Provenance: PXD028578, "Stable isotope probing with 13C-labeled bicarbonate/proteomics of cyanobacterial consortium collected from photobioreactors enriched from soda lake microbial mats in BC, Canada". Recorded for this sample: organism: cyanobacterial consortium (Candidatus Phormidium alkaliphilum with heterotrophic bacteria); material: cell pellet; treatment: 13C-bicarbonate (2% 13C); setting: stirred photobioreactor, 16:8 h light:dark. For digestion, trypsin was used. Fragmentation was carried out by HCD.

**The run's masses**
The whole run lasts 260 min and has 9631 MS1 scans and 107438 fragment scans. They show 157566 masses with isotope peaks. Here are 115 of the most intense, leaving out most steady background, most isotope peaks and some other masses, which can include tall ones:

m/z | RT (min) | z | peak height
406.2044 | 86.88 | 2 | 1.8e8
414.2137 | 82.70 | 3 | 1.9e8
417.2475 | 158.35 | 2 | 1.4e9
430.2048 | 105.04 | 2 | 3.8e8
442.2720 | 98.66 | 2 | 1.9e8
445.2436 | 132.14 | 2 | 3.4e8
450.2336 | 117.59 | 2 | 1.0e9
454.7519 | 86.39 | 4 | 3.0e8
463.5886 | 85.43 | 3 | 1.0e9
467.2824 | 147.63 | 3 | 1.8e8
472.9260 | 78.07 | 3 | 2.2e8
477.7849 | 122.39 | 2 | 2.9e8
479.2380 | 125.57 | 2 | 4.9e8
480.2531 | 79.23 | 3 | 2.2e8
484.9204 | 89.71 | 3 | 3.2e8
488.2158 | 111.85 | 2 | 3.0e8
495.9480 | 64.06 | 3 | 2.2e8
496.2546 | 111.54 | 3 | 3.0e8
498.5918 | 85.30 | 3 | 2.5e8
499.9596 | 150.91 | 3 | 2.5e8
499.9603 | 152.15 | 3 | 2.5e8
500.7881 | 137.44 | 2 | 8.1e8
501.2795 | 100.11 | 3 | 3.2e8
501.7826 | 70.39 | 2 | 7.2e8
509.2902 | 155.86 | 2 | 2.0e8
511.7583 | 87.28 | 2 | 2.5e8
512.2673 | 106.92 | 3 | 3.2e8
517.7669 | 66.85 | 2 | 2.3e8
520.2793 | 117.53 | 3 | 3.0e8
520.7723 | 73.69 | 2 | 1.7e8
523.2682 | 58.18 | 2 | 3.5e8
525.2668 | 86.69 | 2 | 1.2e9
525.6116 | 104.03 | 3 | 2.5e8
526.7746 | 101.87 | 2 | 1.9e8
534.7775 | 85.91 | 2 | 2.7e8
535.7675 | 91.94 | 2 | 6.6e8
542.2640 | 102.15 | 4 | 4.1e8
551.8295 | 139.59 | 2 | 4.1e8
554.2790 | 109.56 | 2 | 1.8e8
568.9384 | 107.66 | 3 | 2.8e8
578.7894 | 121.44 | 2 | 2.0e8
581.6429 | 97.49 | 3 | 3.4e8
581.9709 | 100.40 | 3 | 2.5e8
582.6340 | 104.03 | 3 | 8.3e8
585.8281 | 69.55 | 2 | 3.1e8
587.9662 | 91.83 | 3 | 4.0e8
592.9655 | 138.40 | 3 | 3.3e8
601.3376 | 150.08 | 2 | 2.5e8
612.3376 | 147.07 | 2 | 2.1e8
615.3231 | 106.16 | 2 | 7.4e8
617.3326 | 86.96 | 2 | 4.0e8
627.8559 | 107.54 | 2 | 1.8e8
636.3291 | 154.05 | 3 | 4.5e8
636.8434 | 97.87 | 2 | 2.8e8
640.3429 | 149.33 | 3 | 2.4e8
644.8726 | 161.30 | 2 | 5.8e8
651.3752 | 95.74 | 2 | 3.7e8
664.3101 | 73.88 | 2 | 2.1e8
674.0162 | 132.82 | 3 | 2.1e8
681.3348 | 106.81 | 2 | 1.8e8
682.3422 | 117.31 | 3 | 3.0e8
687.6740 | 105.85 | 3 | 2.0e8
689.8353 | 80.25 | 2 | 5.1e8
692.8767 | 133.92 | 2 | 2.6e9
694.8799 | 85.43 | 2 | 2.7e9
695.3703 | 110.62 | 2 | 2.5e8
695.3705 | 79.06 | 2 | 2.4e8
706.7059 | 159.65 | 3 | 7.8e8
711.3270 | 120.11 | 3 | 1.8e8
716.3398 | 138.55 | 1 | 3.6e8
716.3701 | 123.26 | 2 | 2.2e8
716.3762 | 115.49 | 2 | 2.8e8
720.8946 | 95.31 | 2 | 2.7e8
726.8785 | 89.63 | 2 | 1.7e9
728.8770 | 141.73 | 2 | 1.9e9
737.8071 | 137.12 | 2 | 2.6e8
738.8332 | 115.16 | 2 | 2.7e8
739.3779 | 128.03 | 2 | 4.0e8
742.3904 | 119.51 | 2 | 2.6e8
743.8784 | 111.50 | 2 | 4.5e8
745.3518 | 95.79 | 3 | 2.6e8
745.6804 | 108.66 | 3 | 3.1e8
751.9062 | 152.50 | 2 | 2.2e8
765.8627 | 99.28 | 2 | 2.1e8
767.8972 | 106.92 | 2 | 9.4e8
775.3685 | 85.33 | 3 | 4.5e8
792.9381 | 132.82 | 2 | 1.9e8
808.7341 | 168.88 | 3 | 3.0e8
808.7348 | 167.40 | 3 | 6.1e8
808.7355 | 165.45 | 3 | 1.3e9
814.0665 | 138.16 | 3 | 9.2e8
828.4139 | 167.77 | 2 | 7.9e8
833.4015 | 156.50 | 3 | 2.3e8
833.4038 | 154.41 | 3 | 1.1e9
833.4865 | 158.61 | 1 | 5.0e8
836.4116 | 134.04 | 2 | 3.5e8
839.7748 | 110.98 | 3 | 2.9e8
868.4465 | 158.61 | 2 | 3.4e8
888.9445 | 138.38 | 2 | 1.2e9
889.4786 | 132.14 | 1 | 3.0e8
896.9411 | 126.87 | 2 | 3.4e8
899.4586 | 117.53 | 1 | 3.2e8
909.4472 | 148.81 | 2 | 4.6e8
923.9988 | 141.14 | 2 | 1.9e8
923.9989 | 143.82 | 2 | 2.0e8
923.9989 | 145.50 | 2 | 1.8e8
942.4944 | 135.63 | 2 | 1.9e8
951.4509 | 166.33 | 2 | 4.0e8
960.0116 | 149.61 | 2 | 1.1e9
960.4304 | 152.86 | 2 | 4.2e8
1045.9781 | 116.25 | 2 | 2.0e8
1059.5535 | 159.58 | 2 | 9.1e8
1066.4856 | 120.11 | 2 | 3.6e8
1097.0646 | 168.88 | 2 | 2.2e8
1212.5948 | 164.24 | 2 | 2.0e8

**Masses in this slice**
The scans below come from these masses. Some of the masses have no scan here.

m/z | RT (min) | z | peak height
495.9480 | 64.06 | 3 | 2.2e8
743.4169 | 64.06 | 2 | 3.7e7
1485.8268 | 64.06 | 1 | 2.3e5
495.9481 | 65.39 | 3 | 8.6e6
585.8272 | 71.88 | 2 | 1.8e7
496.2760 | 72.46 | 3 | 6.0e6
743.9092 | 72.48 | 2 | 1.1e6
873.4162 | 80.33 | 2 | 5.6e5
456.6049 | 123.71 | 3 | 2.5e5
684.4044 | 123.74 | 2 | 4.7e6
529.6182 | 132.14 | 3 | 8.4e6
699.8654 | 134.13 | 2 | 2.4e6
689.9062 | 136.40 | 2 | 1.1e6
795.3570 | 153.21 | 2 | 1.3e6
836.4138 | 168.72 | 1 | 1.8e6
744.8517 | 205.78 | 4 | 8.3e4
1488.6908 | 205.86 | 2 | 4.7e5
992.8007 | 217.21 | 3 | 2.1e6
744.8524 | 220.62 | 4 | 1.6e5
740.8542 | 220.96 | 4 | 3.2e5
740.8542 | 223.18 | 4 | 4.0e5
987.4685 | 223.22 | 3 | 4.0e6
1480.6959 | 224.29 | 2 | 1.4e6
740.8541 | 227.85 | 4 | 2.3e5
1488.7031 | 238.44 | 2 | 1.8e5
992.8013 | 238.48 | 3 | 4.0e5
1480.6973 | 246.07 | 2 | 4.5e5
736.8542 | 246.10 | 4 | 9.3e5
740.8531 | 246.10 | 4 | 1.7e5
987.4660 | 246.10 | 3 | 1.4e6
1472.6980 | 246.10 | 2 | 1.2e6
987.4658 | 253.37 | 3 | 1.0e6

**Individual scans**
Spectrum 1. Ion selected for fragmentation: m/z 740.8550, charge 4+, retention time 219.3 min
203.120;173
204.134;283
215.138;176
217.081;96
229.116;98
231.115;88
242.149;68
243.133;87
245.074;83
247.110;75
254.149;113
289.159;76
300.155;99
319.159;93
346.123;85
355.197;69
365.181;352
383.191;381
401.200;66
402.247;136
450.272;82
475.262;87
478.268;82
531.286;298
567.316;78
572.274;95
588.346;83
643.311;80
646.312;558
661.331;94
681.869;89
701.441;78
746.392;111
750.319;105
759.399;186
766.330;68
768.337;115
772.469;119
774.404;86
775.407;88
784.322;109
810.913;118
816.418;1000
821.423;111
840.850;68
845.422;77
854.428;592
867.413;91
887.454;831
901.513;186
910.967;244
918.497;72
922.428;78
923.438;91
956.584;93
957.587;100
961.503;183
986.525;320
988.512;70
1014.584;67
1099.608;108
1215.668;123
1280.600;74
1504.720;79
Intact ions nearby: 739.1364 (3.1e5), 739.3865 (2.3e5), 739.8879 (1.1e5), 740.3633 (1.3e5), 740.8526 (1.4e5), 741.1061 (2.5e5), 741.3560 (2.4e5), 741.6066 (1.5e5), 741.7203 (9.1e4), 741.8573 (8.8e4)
Identified fragments: 289.159 y2; 402.247 y3; 531.286 y4; 646.312 y5; 759.399 y6; 816.418 y7; 887.454 y8; 986.525 y9; 1099.608 y10; 231.115 b2; 768.337 b6; 867.413 b7; 750.319 b6-H2O; 203.120 a2; 215.138 int EI-CO; 217.081 int DE-CO; 229.116 int ID; 242.149 int AGI; 243.133 int EI; 245.074 int DE
Possible sequences:
1) MVTYC(cam)LVAGGTGPM(ox)DEYLVAGIDEINR (85%)
2) M(ox)VTYC(cam)LVAGGTGPMDEYLVAGIDEINR (5%)
Too few site-determining ions to place the modification firmly.

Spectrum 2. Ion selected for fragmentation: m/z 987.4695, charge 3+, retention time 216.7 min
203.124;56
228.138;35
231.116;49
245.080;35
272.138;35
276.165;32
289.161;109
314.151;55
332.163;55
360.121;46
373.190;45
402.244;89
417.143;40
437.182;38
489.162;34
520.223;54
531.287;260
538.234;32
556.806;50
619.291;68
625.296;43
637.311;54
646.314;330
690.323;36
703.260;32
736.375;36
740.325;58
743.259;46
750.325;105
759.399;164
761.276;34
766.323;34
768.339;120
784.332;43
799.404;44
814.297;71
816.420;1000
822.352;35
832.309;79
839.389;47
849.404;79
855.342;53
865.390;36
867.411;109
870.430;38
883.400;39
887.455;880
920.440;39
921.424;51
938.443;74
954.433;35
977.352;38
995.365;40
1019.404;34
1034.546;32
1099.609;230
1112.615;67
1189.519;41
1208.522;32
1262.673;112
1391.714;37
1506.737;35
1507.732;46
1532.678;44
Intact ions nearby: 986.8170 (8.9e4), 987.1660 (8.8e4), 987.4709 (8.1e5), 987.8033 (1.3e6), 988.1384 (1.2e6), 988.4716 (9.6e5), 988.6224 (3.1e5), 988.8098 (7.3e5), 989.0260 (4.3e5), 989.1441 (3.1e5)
Same neutral mass as scan 1, in a different charge state, but 3 min earlier. Shared peaks include scan 1's y2, y3, y4, y5, y6, y7, y8 and y10.
Identified fragments: 289.161 y2; 402.244 y3; 531.287 y4; 646.314 y5; 759.399 y6; 816.420 y7; 887.455 y8; 1099.609 y10; 1262.673 y11; 1391.714 y12; 1506.737 y13; 231.116 b2; 332.163 b3; 768.339 b6; 867.411 b7; 938.443 b8; 272.138 y2-NH3; 870.430 y8-NH3; 314.151 b3-H2O; 750.325 b6-H2O; 849.404 b7-H2O; 920.440 b8-H2O; 360.121 int PM(ox)D; 373.190 int C(cam)LV; 417.143 int GPM(ox)D; 437.182 int YC(cam)L; 489.162 int PM(ox)DE; 538.234 int TYC(cam)L; 1507.732 y13 isotope
Possible sequences:
1) MVTYC(cam)LVAGGTGPM(ox)DEYLVAGIDEINR (99%)

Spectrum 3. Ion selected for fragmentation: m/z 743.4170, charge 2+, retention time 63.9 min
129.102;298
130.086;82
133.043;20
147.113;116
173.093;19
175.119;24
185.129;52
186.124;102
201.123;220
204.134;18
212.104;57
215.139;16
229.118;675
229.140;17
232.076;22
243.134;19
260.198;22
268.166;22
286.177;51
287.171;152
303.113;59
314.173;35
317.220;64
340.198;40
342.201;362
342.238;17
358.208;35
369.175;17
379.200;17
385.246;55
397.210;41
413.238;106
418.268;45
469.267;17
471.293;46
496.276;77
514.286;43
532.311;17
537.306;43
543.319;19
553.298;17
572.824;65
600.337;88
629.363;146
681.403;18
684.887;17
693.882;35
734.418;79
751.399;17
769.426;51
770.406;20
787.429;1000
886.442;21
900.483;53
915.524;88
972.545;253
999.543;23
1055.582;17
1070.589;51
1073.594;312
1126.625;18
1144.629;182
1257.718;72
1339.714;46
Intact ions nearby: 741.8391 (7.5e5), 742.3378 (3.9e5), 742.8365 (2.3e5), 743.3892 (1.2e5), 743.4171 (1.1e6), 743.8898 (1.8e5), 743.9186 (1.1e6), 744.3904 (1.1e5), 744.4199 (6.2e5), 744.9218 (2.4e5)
Identified fragments: 147.113 y1; 260.198 y2; 317.220 y3; 418.268 y4; 532.311 y5; 787.429 y8; 915.524 y9; 972.545 y10; 1073.594 y11; 537.306 y11++; 1144.629 y12; 572.824 y12++; 1257.718 y13; 629.363 y13++; 693.882 y14++; 229.118 b2; 342.201 b3; 413.238 b4; 514.286 b5; 1339.714 b14; 129.102 y1-H2O; 130.086 y1-NH3; 769.426 y8-H2O; 770.406 y8-NH3; 1055.582 y11-H2O; 1126.625 y12-H2O; 684.887 y14-H2O++; 496.276 b5-H2O; 553.298 b6-H2O; 201.123 a2; 385.246 a4; 734.418 precursor-H2O++; 173.093 int AT; 185.129 int LA; 186.124 int GK; 215.139 int EL-CO; 243.134 int EL; 268.166 int LAT-H2O; 286.177 int LAT; 287.171 int TGK; 314.173 int ELA; 340.198 int GKPG; 358.208 int ATGK
Possible sequences:
1) VELATGKPGTNTGLK (99%)

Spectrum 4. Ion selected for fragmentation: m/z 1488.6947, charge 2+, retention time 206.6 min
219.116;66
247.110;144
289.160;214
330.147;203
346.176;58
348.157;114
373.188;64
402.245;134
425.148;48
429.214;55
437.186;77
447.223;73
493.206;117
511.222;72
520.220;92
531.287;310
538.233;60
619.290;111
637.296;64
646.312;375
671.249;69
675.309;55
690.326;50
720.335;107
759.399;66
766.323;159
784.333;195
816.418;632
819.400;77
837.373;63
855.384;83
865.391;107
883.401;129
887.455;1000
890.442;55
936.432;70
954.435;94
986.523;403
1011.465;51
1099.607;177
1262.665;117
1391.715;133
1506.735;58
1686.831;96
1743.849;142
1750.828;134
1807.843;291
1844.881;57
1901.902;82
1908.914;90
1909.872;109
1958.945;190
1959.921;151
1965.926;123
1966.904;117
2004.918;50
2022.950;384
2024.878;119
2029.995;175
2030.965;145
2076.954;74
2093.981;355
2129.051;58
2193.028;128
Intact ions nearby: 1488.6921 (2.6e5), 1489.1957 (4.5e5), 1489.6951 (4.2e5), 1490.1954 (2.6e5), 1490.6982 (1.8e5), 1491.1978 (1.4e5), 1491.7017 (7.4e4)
Against scan 1, this peptide measures about 15.98 Da heavier. Recurring here: that scan's y3, y4, y5, y6, y7, y8, y9 and y10. Moved by the same mass: scan 1's b6 to 784.333, b7 to 883.401.
Identified fragments: 289.160 y2; 402.245 y3; 531.287 y4; 646.312 y5; 759.399 y6; 816.418 y7; 887.455 y8; 986.523 y9; 1099.607 y10; 1262.665 y11; 1391.715 y12; 1506.735 y13; 1750.828 y15; 1807.843 y16; 1908.914 y17; 1965.926 y18; 2022.950 y19; 2093.981 y20; 2193.028 y21; 247.110 b2; 348.157 b3; 511.222 b4; 671.249 b5; 784.333 b6; 883.401 b7; 954.435 b8; 1011.465 b9; 1686.831 y15-CH4SO; 1743.849 y16-CH4SO; 1958.945 y19-CH4SO; 2004.918 y19-H2O; 2076.954 y20-NH3; 2129.051 y21-CH4SO; 330.147 b3-H2O; 447.223 b4-CH4SO; 493.206 b4-H2O; 720.335 b6-CH4SO; 766.323 b6-H2O; 819.400 b7-CH4SO; 865.391 b7-H2O; 890.442 b8-CH4SO; 936.432 b8-H2O; 219.116 a2; 373.188 int C(cam)LV; 425.148 int TYC(cam); 437.186 int YC(cam)L; 538.233 int TYC(cam)L
Possible sequences:
1) M(ox)VTYC(cam)LVAGGTGPM(ox)DEYLVAGIDEINR (99%)

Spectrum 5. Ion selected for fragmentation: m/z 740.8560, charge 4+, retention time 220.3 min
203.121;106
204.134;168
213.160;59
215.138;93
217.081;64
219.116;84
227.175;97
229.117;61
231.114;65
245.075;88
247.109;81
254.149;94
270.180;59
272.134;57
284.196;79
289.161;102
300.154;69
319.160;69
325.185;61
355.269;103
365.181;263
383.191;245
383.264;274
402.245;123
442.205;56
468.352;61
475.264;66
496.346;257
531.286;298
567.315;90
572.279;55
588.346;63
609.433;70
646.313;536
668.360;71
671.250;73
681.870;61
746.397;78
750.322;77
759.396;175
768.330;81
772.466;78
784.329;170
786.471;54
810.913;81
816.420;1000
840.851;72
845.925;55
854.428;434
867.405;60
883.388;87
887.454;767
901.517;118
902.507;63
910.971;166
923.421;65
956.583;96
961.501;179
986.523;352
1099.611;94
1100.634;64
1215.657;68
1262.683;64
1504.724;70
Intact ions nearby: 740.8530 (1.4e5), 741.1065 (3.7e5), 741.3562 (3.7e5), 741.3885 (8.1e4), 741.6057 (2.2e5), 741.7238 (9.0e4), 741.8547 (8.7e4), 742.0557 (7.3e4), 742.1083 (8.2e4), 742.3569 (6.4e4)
Same precursor as scan 1. A modification may sit on another residue here, which would move the fragments between the two sites. Recurring here: that scan's y3, y4, y5, y6, y7, y8, y9 and y10.
Identified fragments: 289.161 y2; 402.245 y3; 531.286 y4; 646.313 y5; 759.396 y6; 816.420 y7; 887.454 y8; 986.523 y9; 1099.611 y10; 247.109 b2; 671.250 b5; 784.329 b6; 272.134 y2-NH3; 219.116 a2; 213.160 int LV; 217.081 int DE-CO; 229.117 int ID; 245.075 int DE; 284.196 int LVA
Possible sequences:
1) M(ox)VTYC(cam)LVAGGTGPMDEYLVAGIDEINR (85%)

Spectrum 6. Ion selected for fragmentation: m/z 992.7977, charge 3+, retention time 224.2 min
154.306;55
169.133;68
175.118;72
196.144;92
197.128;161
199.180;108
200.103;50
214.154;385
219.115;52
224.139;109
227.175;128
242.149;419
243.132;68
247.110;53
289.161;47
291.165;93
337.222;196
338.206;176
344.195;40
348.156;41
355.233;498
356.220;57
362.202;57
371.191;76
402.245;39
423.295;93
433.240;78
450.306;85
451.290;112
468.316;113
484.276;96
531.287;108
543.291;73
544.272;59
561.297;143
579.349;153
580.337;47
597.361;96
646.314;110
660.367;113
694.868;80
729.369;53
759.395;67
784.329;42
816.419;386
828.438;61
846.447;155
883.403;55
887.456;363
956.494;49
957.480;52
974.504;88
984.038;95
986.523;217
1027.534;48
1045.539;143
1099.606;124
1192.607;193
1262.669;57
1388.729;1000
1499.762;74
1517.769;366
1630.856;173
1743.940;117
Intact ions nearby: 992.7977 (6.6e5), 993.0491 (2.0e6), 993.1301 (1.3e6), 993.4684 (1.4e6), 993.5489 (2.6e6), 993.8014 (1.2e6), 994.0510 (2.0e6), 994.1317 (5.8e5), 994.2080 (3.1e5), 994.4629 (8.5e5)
The same neutral mass as scan 4, at another charge, but 18 min later. The peaks in common include that scan's y4, y5, y6, y7, y8, y9, y10 and y11.
Identified fragments: 175.118 y1; 289.161 y2; 402.245 y3; 531.287 y4; 646.314 y5; 759.395 y6; 816.419 y7; 887.456 y8; 986.523 y9; 1099.606 y10; 1262.669 y11; 247.110 b2; 348.156 b3; 784.329 b6; 883.403 b7; 219.115 a2; 242.149 int AGI
Possible sequences:
1) M(ox)VTYC(cam)LVAGGTGPM(ox)DEYLVAGIDEINR (99%)

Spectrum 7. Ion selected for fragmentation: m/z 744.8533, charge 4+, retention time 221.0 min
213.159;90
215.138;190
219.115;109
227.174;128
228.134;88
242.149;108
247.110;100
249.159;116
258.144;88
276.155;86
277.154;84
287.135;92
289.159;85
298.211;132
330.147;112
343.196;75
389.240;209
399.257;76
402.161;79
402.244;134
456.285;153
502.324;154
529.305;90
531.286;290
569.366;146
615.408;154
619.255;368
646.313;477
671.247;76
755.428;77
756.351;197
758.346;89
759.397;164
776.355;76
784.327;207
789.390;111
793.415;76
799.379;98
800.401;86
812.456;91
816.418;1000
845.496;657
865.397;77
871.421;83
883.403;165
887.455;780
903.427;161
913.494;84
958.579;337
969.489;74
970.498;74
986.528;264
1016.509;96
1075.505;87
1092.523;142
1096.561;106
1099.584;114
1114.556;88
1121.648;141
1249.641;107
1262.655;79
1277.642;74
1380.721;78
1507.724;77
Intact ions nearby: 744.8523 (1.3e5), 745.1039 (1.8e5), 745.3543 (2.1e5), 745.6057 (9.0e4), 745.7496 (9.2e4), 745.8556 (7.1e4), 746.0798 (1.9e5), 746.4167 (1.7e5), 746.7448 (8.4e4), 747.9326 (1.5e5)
The same neutral mass as scan 4, in a different charge state, but 14 min later. The peaks in common include that scan's y3, y4, y5, y6, y7, y8, y9 and y11.
Identified fragments: 289.159 y2; 402.244 y3; 531.286 y4; 646.313 y5; 759.397 y6; 816.418 y7; 887.455 y8; 986.528 y9; 1262.655 y11; 247.110 b2; 671.247 b5; 784.327 b6; 883.403 b7; 969.489 y9-NH3; 330.147 b3-H2O; 865.397 b7-H2O; 219.115 a2; 213.159 int LV; 228.134 int IN; 242.149 int AGI; 249.159 int YL-CO; 277.154 int YL; 287.135 int AGGT; 970.498 y9-NH3 isotope
Possible sequences:
1) M(ox)VTYC(cam)LVAGGTGPM(ox)DEYLVAGIDEINR (99%)

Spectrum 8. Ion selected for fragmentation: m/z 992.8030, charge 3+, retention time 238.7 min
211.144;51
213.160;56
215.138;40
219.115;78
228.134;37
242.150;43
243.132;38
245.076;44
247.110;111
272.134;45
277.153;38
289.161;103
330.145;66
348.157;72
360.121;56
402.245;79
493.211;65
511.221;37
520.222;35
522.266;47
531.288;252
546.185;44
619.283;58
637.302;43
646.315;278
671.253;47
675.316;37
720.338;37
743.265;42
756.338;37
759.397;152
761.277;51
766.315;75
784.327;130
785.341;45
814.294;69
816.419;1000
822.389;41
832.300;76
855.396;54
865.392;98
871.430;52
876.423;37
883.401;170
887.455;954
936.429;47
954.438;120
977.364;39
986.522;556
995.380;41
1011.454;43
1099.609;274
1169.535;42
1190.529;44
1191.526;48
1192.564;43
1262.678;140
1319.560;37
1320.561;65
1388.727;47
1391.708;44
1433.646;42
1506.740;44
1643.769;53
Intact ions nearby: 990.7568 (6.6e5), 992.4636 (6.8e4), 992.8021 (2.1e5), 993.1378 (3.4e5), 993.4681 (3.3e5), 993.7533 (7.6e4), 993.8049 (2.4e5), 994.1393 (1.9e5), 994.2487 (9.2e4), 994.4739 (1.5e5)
The same neutral mass as scan 7, in a different charge state, but 18 min later. Recurring here: that scan's y3, y4, y5, y6, y7, y8, y9 and y11.
Identified fragments: 289.161 y2; 402.245 y3; 531.288 y4; 646.315 y5; 759.397 y6; 816.419 y7; 887.455 y8; 986.522 y9; 1099.609 y10; 1262.678 y11; 1391.708 y12; 1506.740 y13; 247.110 b2; 348.157 b3; 511.221 b4; 671.253 b5; 784.327 b6; 883.401 b7; 954.438 b8; 1011.454 b9; 1169.535 b11; 272.134 y2-NH3; 330.145 b3-H2O; 493.211 b4-H2O; 720.338 b6-CH4SO; 865.392 b7-H2O; 936.429 b8-H2O; 219.115 a2; 756.338 a6; 213.160 int LV; 215.138 int EI-CO; 228.134 int IN; 242.150 int AGI; 243.132 int EI; 245.076 int DE; 277.153 int YL; 360.121 int PM(ox)D
Possible sequences:
1) M(ox)VTYC(cam)LVAGGTGPM(ox)DEYLVAGIDEINR (90%)

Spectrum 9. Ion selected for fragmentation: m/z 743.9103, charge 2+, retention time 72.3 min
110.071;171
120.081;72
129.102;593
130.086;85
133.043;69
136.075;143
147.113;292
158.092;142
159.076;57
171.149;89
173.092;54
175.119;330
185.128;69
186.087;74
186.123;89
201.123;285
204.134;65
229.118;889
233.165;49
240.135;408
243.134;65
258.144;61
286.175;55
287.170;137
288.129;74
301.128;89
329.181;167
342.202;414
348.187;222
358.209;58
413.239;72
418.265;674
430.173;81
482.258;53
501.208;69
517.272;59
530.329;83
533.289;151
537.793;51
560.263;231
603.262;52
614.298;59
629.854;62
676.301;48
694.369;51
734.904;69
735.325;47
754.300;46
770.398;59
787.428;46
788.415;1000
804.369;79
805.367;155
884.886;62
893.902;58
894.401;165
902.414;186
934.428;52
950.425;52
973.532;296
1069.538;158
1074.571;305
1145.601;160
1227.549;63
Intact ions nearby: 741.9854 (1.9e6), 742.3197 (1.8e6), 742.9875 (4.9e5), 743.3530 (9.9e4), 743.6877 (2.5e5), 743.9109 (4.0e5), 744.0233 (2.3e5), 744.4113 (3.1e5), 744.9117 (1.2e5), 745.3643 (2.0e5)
Relative to scan 3, this peptide measures about 0.99 Da heavier. Shared peaks include scan 3's b2, b3, b4, y1 and y4. Moved by the same mass, divided by the ion's charge: that scan's y5 to 533.289, y8 to 788.415, y10 to 973.532, y11 to 1074.571, y11++ to 537.793.
Identified fragments: 147.113 y1; 418.265 y4; 533.289 y5; 788.415 y8; 973.532 y10; 1074.571 y11; 537.793 y11++; 1145.601 y12; 629.854 y13++; 694.369 y14++; 229.118 b2; 342.202 b3; 413.239 b4; 129.102 y1-H2O; 130.086 y1-NH3; 770.398 y8-H2O; 201.123 a2; 734.904 precursor-H2O++; 159.076 int TG; 173.092 int AT; 185.128 int LA; 186.123 int GK; 243.134 int EL; 286.175 int LAT; 287.170 int TGK; 358.209 int ATGK
Possible sequences:
1) VELATGKPGTN(deam)TGLK (98%)

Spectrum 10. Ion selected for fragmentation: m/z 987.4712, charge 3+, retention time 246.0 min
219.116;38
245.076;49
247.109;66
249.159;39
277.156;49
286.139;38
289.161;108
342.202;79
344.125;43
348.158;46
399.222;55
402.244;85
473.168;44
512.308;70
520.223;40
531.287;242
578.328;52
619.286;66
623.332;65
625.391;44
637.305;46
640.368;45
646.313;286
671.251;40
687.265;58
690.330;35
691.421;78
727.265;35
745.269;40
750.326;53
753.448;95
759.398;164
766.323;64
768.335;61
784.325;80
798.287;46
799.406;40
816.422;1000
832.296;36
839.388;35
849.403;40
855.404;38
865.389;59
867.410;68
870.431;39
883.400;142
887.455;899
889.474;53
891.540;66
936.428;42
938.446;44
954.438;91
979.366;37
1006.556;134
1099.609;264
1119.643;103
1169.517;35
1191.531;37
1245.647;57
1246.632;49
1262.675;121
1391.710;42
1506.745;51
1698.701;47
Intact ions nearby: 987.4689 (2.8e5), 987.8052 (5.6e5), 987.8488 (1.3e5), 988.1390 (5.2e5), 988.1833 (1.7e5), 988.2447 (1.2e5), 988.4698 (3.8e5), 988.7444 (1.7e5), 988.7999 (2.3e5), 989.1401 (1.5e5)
Same neutral mass as scan 1, at another charge, but 27 min later. A modification may sit on another residue here, which would move the fragments between the two sites. Recurring here: that scan's y2, y3, y4, y5, y6, y7, y8 and y10.
Identified fragments: 289.161 y2; 402.244 y3; 531.287 y4; 646.313 y5; 759.398 y6; 816.422 y7; 887.455 y8; 1099.609 y10; 1262.675 y11; 1391.710 y12; 1506.745 y13; 247.109 b2; 348.158 b3; 671.251 b5; 883.400 b7; 954.438 b8; 1169.517 b11; 1698.701 b16; 870.431 y8-NH3; 1245.647 y11-NH3; 623.332 y11-NH3++; 938.446 y17-NH3++; 766.323 b6-H2O; 865.389 b7-H2O; 936.428 b8-H2O; 219.116 a2; 855.404 a7; 245.076 int DE; 249.159 int YL-CO; 277.156 int YL; 286.139 int GID; 344.125 int PMD; 473.168 int PMDE
Possible sequences:
1) M(ox)VTYC(cam)LVAGGTGPMDEYLVAGIDEINR (90%)

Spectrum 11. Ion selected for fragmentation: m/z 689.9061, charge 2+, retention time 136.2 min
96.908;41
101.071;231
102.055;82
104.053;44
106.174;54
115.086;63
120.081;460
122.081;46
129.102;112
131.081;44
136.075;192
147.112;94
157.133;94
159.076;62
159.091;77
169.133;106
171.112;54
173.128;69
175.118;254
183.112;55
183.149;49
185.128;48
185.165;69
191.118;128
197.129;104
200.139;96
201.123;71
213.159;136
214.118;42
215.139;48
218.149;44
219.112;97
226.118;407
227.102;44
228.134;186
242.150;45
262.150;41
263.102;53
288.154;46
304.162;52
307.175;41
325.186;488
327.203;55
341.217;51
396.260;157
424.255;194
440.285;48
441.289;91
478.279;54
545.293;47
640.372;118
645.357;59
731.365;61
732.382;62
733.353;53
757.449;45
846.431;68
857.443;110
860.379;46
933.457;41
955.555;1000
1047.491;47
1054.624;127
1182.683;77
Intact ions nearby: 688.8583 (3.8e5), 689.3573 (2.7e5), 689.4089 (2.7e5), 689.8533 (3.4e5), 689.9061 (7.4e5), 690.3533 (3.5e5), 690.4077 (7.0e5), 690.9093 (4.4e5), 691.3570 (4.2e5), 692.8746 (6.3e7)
Identified fragments: 175.118 y1; 757.449 y6; 955.555 y8; 478.279 y8++; 1054.624 y9; 1182.683 y10; 640.372 y11++; 197.129 b2; 325.186 b3; 424.255 b4; 307.175 b3-H2O; 169.133 a2; 396.260 a4; 101.071 imm. Q; 102.055 imm. E
Possible sequences:
1) VPQVPTQVEILR (99%)

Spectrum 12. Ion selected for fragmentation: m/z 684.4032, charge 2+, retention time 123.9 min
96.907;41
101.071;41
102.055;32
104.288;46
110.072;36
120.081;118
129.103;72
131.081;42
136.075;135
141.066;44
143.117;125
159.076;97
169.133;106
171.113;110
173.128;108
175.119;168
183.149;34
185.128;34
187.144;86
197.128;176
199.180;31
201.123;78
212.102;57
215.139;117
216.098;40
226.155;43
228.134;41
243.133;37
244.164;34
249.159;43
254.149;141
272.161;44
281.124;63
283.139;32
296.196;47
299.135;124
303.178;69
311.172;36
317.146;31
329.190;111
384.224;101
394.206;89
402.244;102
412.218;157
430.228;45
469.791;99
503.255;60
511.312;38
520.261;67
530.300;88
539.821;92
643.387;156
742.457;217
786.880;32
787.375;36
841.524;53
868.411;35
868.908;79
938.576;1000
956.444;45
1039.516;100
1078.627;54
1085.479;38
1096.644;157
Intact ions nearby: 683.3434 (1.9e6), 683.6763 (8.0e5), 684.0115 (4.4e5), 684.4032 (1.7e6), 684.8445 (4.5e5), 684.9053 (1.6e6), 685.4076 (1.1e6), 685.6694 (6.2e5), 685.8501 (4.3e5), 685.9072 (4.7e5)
Identified fragments: 175.119 y1; 303.178 y2; 402.244 y3; 530.300 y4; 643.387 y5; 742.457 y6; 841.524 y7; 938.576 y8; 469.791 y8++; 1096.644 y10; 159.076 b2; 272.161 b3; 430.228 b5; 511.312 y9-H2O++; 1078.627 y10-H2O; 539.821 y10-H2O++; 141.066 b2-H2O; 254.149 b3-H2O; 311.172 b4-H2O; 412.218 b5-H2O; 131.081 a2; 244.164 a3; 143.117 int IG-CO; 169.133 int PV-CO; 171.113 int IG; 187.144 int TI-CO; 197.128 int PV; 215.139 int TI; 228.134 int QV; 296.196 int PVV; 101.071 imm. Q
Possible sequences:
1) GTIGTPVVLQVQR (99%)

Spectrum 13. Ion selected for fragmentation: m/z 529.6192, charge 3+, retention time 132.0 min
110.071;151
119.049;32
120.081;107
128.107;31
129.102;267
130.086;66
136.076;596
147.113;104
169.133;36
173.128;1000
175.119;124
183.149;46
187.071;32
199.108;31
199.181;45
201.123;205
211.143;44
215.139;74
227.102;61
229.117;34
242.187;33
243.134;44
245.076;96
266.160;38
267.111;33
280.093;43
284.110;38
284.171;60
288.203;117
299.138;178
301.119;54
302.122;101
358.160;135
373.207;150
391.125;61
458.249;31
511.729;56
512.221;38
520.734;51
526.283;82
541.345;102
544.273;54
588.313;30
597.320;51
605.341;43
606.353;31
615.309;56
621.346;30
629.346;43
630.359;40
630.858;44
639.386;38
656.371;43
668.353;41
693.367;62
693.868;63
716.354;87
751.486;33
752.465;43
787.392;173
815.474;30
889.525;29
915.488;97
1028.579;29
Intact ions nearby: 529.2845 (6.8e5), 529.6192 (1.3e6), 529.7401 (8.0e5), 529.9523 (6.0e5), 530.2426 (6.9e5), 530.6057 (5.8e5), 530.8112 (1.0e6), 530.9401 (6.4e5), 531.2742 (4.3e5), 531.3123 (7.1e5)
Identified fragments: 147.113 y1; 373.207 y3; 544.273 y5; 615.309 y6; 716.354 y7; 787.392 y8; 915.488 y9; 458.249 y9++; 1028.579 y10; 693.367 y13++; 201.123 b2; 129.102 y1-H2O; 130.086 y1-NH3; 173.128 a2; 358.160 int LED; 693.868 y13++ isotope
Possible sequences:
1) SLEDIIKATAGNPEK picked at isotope +1 (99%)

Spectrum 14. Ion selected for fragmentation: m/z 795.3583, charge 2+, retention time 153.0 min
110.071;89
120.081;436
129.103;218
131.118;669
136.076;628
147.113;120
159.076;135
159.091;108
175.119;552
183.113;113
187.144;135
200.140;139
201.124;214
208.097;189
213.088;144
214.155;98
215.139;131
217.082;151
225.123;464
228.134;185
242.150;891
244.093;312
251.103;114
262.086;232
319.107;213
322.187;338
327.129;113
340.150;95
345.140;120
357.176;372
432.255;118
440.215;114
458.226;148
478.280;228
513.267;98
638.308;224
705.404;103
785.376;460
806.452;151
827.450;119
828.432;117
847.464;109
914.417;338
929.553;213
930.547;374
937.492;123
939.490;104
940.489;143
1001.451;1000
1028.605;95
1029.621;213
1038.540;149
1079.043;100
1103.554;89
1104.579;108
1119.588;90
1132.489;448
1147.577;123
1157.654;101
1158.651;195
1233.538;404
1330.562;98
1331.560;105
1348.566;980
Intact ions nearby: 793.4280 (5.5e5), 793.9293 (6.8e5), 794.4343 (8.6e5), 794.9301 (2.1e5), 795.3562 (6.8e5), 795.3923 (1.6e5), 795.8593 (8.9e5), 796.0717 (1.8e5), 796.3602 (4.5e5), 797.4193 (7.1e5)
Identified fragments: 175.119 y1; 322.187 y2; 478.280 y4; 638.308 y5; 785.376 y6; 914.417 y7; 1001.451 y8; 1132.489 y9; 1233.538 y10; 1348.566 y11; 242.150 b2; 357.176 b3; 458.226 b4; 1330.562 y11-H2O; 225.123 b2-NH3; 340.150 b3-NH3; 440.215 b4-H2O; 214.155 a2; 217.082 int DT; 244.093 int QD; 327.129 int QDT-H2O; 345.140 int QDT; 120.081 imm. F; 1331.560 y11-H2O isotope
Possible sequences:
1) LQDTMSEFC(cam)GVFR (99%)

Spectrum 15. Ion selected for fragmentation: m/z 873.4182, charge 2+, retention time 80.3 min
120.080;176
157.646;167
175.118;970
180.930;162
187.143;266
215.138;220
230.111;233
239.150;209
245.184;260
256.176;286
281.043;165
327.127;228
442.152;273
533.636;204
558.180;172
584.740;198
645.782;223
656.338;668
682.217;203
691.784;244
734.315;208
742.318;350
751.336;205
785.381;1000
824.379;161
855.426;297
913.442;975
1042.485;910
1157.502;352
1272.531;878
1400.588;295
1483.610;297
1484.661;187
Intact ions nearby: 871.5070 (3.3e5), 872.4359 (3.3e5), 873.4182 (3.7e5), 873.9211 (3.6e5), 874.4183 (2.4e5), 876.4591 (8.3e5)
Identified fragments: 245.184 y2; 256.176 b2; 656.338 b6; 785.381 b7; 913.442 b8; 1042.485 b9; 1157.502 b10; 1272.531 b11; 1400.588 b12; 751.336 b13++; 239.150 b2-NH3; 691.784 b12-H2O++; 1483.610 b13-H2O; 742.318 b13-H2O++; 187.143 int TI-CO; 215.138 int TI; 230.111 int TQ
Possible sequences:
1) VRGNTQEQEDDQTIL (99%)

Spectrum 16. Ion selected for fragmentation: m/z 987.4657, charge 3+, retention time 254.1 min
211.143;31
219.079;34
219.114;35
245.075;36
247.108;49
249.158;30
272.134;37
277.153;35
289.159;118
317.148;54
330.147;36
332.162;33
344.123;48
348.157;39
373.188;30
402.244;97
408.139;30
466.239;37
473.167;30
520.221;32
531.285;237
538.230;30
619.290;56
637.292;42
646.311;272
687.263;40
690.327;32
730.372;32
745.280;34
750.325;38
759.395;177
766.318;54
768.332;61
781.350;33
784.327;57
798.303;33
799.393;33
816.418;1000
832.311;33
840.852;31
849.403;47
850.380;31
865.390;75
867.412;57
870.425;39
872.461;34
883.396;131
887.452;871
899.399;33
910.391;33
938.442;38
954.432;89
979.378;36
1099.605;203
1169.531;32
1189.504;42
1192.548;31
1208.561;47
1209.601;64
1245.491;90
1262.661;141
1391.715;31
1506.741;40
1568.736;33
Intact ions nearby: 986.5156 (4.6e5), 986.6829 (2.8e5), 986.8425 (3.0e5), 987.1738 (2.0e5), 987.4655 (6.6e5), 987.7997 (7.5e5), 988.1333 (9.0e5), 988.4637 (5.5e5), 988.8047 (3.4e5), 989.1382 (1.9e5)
The same precursor as scan 2, but 37 min later. A modification may sit on another residue here, which would move the fragments between the two sites. Shared peaks include that scan's y5, y6, y7, y8, y10, y11, y12 and y13.
Identified fragments: 289.159 y2; 402.244 y3; 531.285 y4; 646.311 y5; 759.395 y6; 816.418 y7; 887.452 y8; 1099.605 y10; 1262.661 y11; 1391.715 y12; 1506.741 y13; 247.108 b2; 348.157 b3; 784.327 b6; 883.396 b7; 954.432 b8; 1169.531 b11; 272.134 y2-NH3; 799.393 y7-NH3; 870.425 y8-NH3; 938.442 y17-NH3++; 330.147 b3-H2O; 766.318 b6-H2O; 865.390 b7-H2O; 1208.561 b12-H2O; 219.114 a2; 245.075 int DE; 249.158 int YL-CO; 277.153 int YL; 344.123 int PMD; 373.188 int C(cam)LV; 408.139 int DEY; 473.167 int PMDE; 538.230 int TYC(cam)L
Possible sequences:
1) M(ox)VTYC(cam)LVAGGTGPMDEYLVAGIDEINR (98%)

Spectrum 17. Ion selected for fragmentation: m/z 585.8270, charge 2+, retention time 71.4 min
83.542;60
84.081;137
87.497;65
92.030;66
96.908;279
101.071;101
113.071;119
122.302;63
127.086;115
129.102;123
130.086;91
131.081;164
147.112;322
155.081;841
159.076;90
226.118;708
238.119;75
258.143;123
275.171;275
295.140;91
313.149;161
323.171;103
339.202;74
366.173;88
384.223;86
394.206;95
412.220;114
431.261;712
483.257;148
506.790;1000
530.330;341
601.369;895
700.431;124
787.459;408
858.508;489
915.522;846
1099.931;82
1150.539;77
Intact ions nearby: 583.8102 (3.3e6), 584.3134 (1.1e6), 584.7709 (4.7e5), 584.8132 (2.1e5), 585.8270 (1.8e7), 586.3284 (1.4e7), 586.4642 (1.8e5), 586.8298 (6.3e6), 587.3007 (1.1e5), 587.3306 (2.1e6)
Identified fragments: 147.112 y1; 275.171 y2; 431.261 y4; 530.330 y5; 601.369 y6; 700.431 y7; 787.459 y8; 858.508 y9; 915.522 y10; 506.790 y11++; 159.076 b2; 313.149 b4; 129.102 y1-H2O; 130.086 y1-NH3; 258.143 y2-NH3; 238.119 b3-H2O; 295.140 b4-H2O; 366.173 b5-H2O; 131.081 a2; 127.086 int PG-CO; 155.081 int PG; 226.118 int PGA; 384.223 int VGVQ; 412.220 int PGASV; 483.257 int PGASVA; 84.081 imm. K-NH3; 101.071 imm. Q
Possible sequences:
1) GTPGASVAVGVQK (99%)

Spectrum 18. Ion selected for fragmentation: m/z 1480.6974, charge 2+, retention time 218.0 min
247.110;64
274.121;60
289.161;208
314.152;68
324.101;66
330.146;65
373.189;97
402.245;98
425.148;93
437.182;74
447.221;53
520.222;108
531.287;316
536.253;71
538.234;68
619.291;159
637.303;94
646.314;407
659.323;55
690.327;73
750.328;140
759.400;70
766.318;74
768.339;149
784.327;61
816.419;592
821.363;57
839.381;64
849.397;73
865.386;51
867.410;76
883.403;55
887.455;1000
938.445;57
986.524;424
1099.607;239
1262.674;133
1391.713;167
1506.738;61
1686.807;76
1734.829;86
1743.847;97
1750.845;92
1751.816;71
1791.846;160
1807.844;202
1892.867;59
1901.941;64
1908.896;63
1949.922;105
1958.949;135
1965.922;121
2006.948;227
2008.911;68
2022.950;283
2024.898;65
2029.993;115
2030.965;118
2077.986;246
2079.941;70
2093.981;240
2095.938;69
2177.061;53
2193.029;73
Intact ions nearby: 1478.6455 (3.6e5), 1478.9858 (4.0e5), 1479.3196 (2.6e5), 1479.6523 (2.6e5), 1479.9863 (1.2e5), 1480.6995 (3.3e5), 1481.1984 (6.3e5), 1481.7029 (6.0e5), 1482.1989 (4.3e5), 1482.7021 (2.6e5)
The same neutral mass as scan 16, at another charge, but 36 min earlier. A modification may sit on another residue here, which would move the fragments between the two sites. Shared peaks include that scan's y5, y6, y7, y8, y10, y11, y12 and y13.
Identified fragments: 289.161 y2; 402.245 y3; 531.287 y4; 646.314 y5; 759.400 y6; 816.419 y7; 887.455 y8; 986.524 y9; 1099.607 y10; 1262.674 y11; 1391.713 y12; 1506.738 y13; 1807.844 y16; 1908.896 y17; 1965.922 y18; 2022.950 y19; 2093.981 y20; 2193.029 y21; 768.339 b6; 867.410 b7; 938.445 b8; 1743.847 y16-CH4SO; 1958.949 y19-CH4SO; 314.152 b3-H2O; 750.328 b6-H2O; 849.397 b7-H2O; 274.121 int C(cam)L; 324.101 int YC(cam); 373.189 int C(cam)LV; 425.148 int TYC(cam); 437.182 int YC(cam)L; 536.253 int YC(cam)LV; 538.234 int TYC(cam)L
Possible sequences:
1) MVTYC(cam)LVAGGTGPM(ox)DEYLVAGIDEINR (95%)

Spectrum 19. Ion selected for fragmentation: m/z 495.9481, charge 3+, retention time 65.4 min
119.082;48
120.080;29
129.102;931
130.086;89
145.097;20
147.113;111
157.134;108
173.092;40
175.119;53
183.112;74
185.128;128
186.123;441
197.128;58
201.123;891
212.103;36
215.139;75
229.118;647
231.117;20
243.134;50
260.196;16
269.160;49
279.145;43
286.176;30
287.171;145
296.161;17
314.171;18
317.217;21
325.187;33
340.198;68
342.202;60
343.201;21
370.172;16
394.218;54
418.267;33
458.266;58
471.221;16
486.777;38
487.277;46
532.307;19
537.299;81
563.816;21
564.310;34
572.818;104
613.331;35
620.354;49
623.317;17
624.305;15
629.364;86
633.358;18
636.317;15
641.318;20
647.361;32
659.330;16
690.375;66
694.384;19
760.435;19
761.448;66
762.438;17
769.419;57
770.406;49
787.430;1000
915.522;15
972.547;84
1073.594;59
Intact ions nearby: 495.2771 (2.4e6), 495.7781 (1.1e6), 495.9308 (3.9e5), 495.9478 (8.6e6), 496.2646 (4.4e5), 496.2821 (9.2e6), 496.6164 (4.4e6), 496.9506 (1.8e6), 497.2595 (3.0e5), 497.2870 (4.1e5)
Same neutral mass as scan 3, in a different charge state, but 2 min later. The peaks in common include scan 3's y5, y8, y9, y10, y11, y11++, y12++ and y13++.
Identified fragments: 147.113 y1; 260.196 y2; 317.217 y3; 418.267 y4; 532.307 y5; 633.358 y6; 690.375 y7; 787.430 y8; 394.218 y8++; 915.522 y9; 458.266 y9++; 972.547 y10; 486.777 y10++; 1073.594 y11; 537.299 y11++; 572.818 y12++; 629.364 y13++; 229.118 b2; 342.202 b3; 129.102 y1-H2O; 130.086 y1-NH3; 769.419 y8-H2O; 770.406 y8-NH3; 563.816 y12-H2O++; 564.310 y12-NH3++; 620.354 y13-H2O++; 201.123 a2; 145.097 int AT-CO; 157.134 int LA-CO; 173.092 int AT; 185.128 int LA; 186.123 int GK; 215.139 int EL-CO; 243.134 int EL; 269.160 int TGK-H2O; 286.176 int LAT; 287.171 int TGK; 296.161 int ELA-H2O; 314.171 int ELA; 340.198 int GKPG; 370.172 int PGTN; 471.221 int PGTNT; 487.277 y10++ isotope
Possible sequences:
1) VELATGKPGTNTGLK (99%)

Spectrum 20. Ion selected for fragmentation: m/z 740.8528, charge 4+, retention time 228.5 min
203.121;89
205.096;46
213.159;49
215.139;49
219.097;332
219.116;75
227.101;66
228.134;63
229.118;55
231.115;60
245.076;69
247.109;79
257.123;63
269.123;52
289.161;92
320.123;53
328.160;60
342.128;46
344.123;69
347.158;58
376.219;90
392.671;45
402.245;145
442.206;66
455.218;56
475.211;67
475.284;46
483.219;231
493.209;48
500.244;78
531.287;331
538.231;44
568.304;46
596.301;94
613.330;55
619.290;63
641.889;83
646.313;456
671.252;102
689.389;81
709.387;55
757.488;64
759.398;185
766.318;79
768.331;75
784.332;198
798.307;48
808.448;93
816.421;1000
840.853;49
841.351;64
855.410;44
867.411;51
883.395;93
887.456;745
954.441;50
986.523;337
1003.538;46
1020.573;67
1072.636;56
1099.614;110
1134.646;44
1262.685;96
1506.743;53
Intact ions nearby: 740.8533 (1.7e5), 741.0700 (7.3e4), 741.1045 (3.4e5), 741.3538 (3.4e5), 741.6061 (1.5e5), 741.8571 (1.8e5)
Same neutral mass as scan 18, in a different charge state, but 10 min later. A modification may sit on another residue here, which would move the fragments between the two sites. The peaks in common include that scan's y4, y5, y6, y7, y8, y9, y10 and y13.
Identified fragments: 289.161 y2; 402.245 y3; 531.287 y4; 646.313 y5; 759.398 y6; 816.421 y7; 887.456 y8; 986.523 y9; 1099.614 y10; 1506.743 y13; 247.109 b2; 671.252 b5; 784.332 b6; 883.395 b7; 954.441 b8; 493.209 b4-H2O; 766.318 b6-H2O; 219.116 a2; 855.410 a7; 213.159 int LV; 228.134 int IN; 229.118 int ID; 245.076 int DE; 376.219 int YLV; 538.231 int TYC(cam)L
Possible sequences:
1) M(ox)VTYC(cam)LVAGGTGPMDEYLVAGIDEINR (99%)

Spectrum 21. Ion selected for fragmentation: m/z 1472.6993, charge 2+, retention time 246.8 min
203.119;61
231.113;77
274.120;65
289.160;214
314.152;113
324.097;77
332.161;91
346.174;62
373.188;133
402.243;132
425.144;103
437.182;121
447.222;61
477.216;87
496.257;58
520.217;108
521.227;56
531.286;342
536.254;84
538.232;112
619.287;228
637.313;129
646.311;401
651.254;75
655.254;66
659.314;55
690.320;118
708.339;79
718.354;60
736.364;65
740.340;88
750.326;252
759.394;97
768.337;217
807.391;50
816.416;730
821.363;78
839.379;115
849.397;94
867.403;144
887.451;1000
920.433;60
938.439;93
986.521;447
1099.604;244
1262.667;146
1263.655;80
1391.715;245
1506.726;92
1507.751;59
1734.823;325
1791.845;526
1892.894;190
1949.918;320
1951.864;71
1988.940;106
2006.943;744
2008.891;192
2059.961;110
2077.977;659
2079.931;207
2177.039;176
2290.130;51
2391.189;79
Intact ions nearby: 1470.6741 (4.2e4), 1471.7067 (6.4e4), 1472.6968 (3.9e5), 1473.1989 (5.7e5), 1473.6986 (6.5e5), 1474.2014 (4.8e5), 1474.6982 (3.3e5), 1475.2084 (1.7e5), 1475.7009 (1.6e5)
Against scan 16, the neutral mass is about 15.99 Da lighter. Recurring here: scan 16's y5, y6, y7, y8, y10, y11, y12 and y13. Moved by the same mass: that scan's b2 to 231.113, b3 to 332.161, b6 to 768.337, b7 to 867.403, b8 to 938.439.
Identified fragments: 289.160 y2; 402.243 y3; 531.286 y4; 646.311 y5; 759.394 y6; 816.416 y7; 887.451 y8; 986.521 y9; 1099.604 y10; 1262.667 y11; 1391.715 y12; 1506.726 y13; 1734.823 y15; 1791.845 y16; 1892.894 y17; 1949.918 y18; 2006.943 y19; 2077.977 y20; 2177.039 y21; 2290.130 y22; 231.113 b2; 332.161 b3; 655.254 b5; 768.337 b6; 867.403 b7; 938.439 b8; 1988.940 y19-H2O; 2059.961 y20-H2O; 314.152 b3-H2O; 477.216 b4-H2O; 750.326 b6-H2O; 849.397 b7-H2O; 920.433 b8-H2O; 203.119 a2; 740.340 a6; 274.120 int C(cam)L; 324.097 int YC(cam); 373.188 int C(cam)LV; 425.144 int TYC(cam); 437.182 int YC(cam)L; 536.254 int YC(cam)LV; 538.232 int TYC(cam)L
Possible sequences:
1) MVTYC(cam)LVAGGTGPMDEYLVAGIDEINR (99%)

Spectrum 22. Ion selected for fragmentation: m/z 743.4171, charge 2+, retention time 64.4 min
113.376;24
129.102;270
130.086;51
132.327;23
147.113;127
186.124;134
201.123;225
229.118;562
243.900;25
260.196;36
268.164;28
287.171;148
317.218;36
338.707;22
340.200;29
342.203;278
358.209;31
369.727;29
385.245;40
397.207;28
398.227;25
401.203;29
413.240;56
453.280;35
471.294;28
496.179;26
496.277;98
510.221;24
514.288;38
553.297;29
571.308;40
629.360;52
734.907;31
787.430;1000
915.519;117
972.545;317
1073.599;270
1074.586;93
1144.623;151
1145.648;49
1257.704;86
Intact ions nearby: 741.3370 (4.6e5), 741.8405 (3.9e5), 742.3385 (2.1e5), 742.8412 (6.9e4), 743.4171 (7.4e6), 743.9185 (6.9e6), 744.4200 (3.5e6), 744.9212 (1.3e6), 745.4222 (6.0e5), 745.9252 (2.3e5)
The same precursor as scan 3. Shared peaks include scan 3's y3, y8, y9, y10, y11, y12, y13 and y13++.
Identified fragments: 147.113 y1; 260.196 y2; 317.218 y3; 787.430 y8; 915.519 y9; 972.545 y10; 1073.599 y11; 1144.623 y12; 1257.704 y13; 629.360 y13++; 229.118 b2; 342.203 b3; 413.240 b4; 514.288 b5; 571.308 b6; 129.102 y1-H2O; 130.086 y1-NH3; 496.277 b5-H2O; 553.297 b6-H2O; 201.123 a2; 385.245 a4; 734.907 precursor-NH3++; 186.124 int GK; 287.171 int TGK; 340.200 int GKPG; 358.209 int ATGK
Possible sequences:
1) VELATGKPGTNTGLK (99%)

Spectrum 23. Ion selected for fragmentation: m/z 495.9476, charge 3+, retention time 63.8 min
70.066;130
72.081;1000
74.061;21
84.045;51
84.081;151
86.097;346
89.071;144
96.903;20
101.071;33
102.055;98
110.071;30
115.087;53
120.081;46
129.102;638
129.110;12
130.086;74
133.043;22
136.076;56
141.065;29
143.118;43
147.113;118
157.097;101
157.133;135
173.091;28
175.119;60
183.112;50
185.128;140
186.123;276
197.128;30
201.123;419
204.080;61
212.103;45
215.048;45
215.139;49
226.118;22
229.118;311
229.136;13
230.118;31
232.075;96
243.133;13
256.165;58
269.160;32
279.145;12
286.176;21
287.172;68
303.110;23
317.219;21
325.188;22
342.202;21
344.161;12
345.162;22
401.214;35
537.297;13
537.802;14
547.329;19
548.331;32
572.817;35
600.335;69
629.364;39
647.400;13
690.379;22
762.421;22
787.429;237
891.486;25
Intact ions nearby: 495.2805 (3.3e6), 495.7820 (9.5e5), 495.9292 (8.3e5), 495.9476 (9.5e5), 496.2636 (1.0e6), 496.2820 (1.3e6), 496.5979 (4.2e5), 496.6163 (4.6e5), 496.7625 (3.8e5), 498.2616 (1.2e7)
The same neutral mass as scan 22, at another charge. Shared peaks include scan 22's b2, b3, y1, y3, y8 and y13++.
Identified fragments: 147.113 y1; 74.061 y1++; 317.219 y3; 690.379 y7; 787.429 y8; 537.297 y11++; 572.817 y12++; 629.364 y13++; 229.118 b2; 342.202 b3; 129.102 y1-H2O; 130.086 y1-NH3; 201.123 a2; 157.133 int LA-CO; 173.091 int AT; 185.128 int LA; 186.123 int GK; 215.139 int EL-CO; 243.133 int EL; 269.160 int TGK-H2O; 286.176 int LAT; 287.172 int TGK; 70.066 imm. P; 72.081 imm. V; 84.045 imm. E-H2O; 84.081 imm. K-NH3; 86.097 imm. L/I; 102.055 imm. E; 537.802 y11++ isotope
Possible sequences:
1) VELATGKPGTNTGLK (99%)

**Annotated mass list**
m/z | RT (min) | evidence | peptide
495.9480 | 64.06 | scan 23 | VELATGKPGTNTGLK
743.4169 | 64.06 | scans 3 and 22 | VELATGKPGTNTGLK
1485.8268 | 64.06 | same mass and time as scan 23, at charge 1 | VELATGKPGTNTGLK
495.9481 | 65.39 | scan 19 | VELATGKPGTNTGLK
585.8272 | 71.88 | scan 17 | GTPGASVAVGVQK
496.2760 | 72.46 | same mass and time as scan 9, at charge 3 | VELATGKPGTN(deam)TGLK
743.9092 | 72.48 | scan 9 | VELATGKPGTN(deam)TGLK
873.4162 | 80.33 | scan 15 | VRGNTQEQEDDQTIL
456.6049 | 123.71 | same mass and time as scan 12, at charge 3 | GTIGTPVVLQVQR
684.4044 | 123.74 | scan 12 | GTIGTPVVLQVQR
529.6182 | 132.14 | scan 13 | SLEDIIKATAGNPEK picked at isotope +1
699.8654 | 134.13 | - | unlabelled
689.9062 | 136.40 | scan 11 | VPQVPTQVEILR
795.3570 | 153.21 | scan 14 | LQDTMSEFC(cam)GVFR
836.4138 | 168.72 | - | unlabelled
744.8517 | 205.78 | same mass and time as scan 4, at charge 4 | M(ox)VTYC(cam)LVAGGTGPM(ox)DEYLVAGIDEINR
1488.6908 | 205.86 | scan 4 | M(ox)VTYC(cam)LVAGGTGPM(ox)DEYLVAGIDEINR
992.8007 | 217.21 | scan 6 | M(ox)VTYC(cam)LVAGGTGPM(ox)DEYLVAGIDEINR
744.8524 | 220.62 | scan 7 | M(ox)VTYC(cam)LVAGGTGPM(ox)DEYLVAGIDEINR
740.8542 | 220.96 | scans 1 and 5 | M(ox)VTYC(cam)LVAGGTGPMDEYLVAGIDEINR
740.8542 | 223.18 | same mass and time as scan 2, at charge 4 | MVTYC(cam)LVAGGTGPM(ox)DEYLVAGIDEINR
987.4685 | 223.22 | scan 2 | MVTYC(cam)LVAGGTGPM(ox)DEYLVAGIDEINR
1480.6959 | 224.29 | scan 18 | MVTYC(cam)LVAGGTGPM(ox)DEYLVAGIDEINR
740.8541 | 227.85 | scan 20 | M(ox)VTYC(cam)LVAGGTGPMDEYLVAGIDEINR
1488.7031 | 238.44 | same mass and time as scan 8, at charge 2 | M(ox)VTYC(cam)LVAGGTGPM(ox)DEYLVAGIDEINR
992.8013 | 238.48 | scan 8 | M(ox)VTYC(cam)LVAGGTGPM(ox)DEYLVAGIDEINR
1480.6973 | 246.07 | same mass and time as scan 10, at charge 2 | M(ox)VTYC(cam)LVAGGTGPMDEYLVAGIDEINR
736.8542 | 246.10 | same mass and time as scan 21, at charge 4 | MVTYC(cam)LVAGGTGPMDEYLVAGIDEINR
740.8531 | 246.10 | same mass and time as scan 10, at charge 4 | M(ox)VTYC(cam)LVAGGTGPMDEYLVAGIDEINR
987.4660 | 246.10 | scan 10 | M(ox)VTYC(cam)LVAGGTGPMDEYLVAGIDEINR
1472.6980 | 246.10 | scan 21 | MVTYC(cam)LVAGGTGPMDEYLVAGIDEINR
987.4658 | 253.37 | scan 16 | M(ox)VTYC(cam)LVAGGTGPMDEYLVAGIDEINR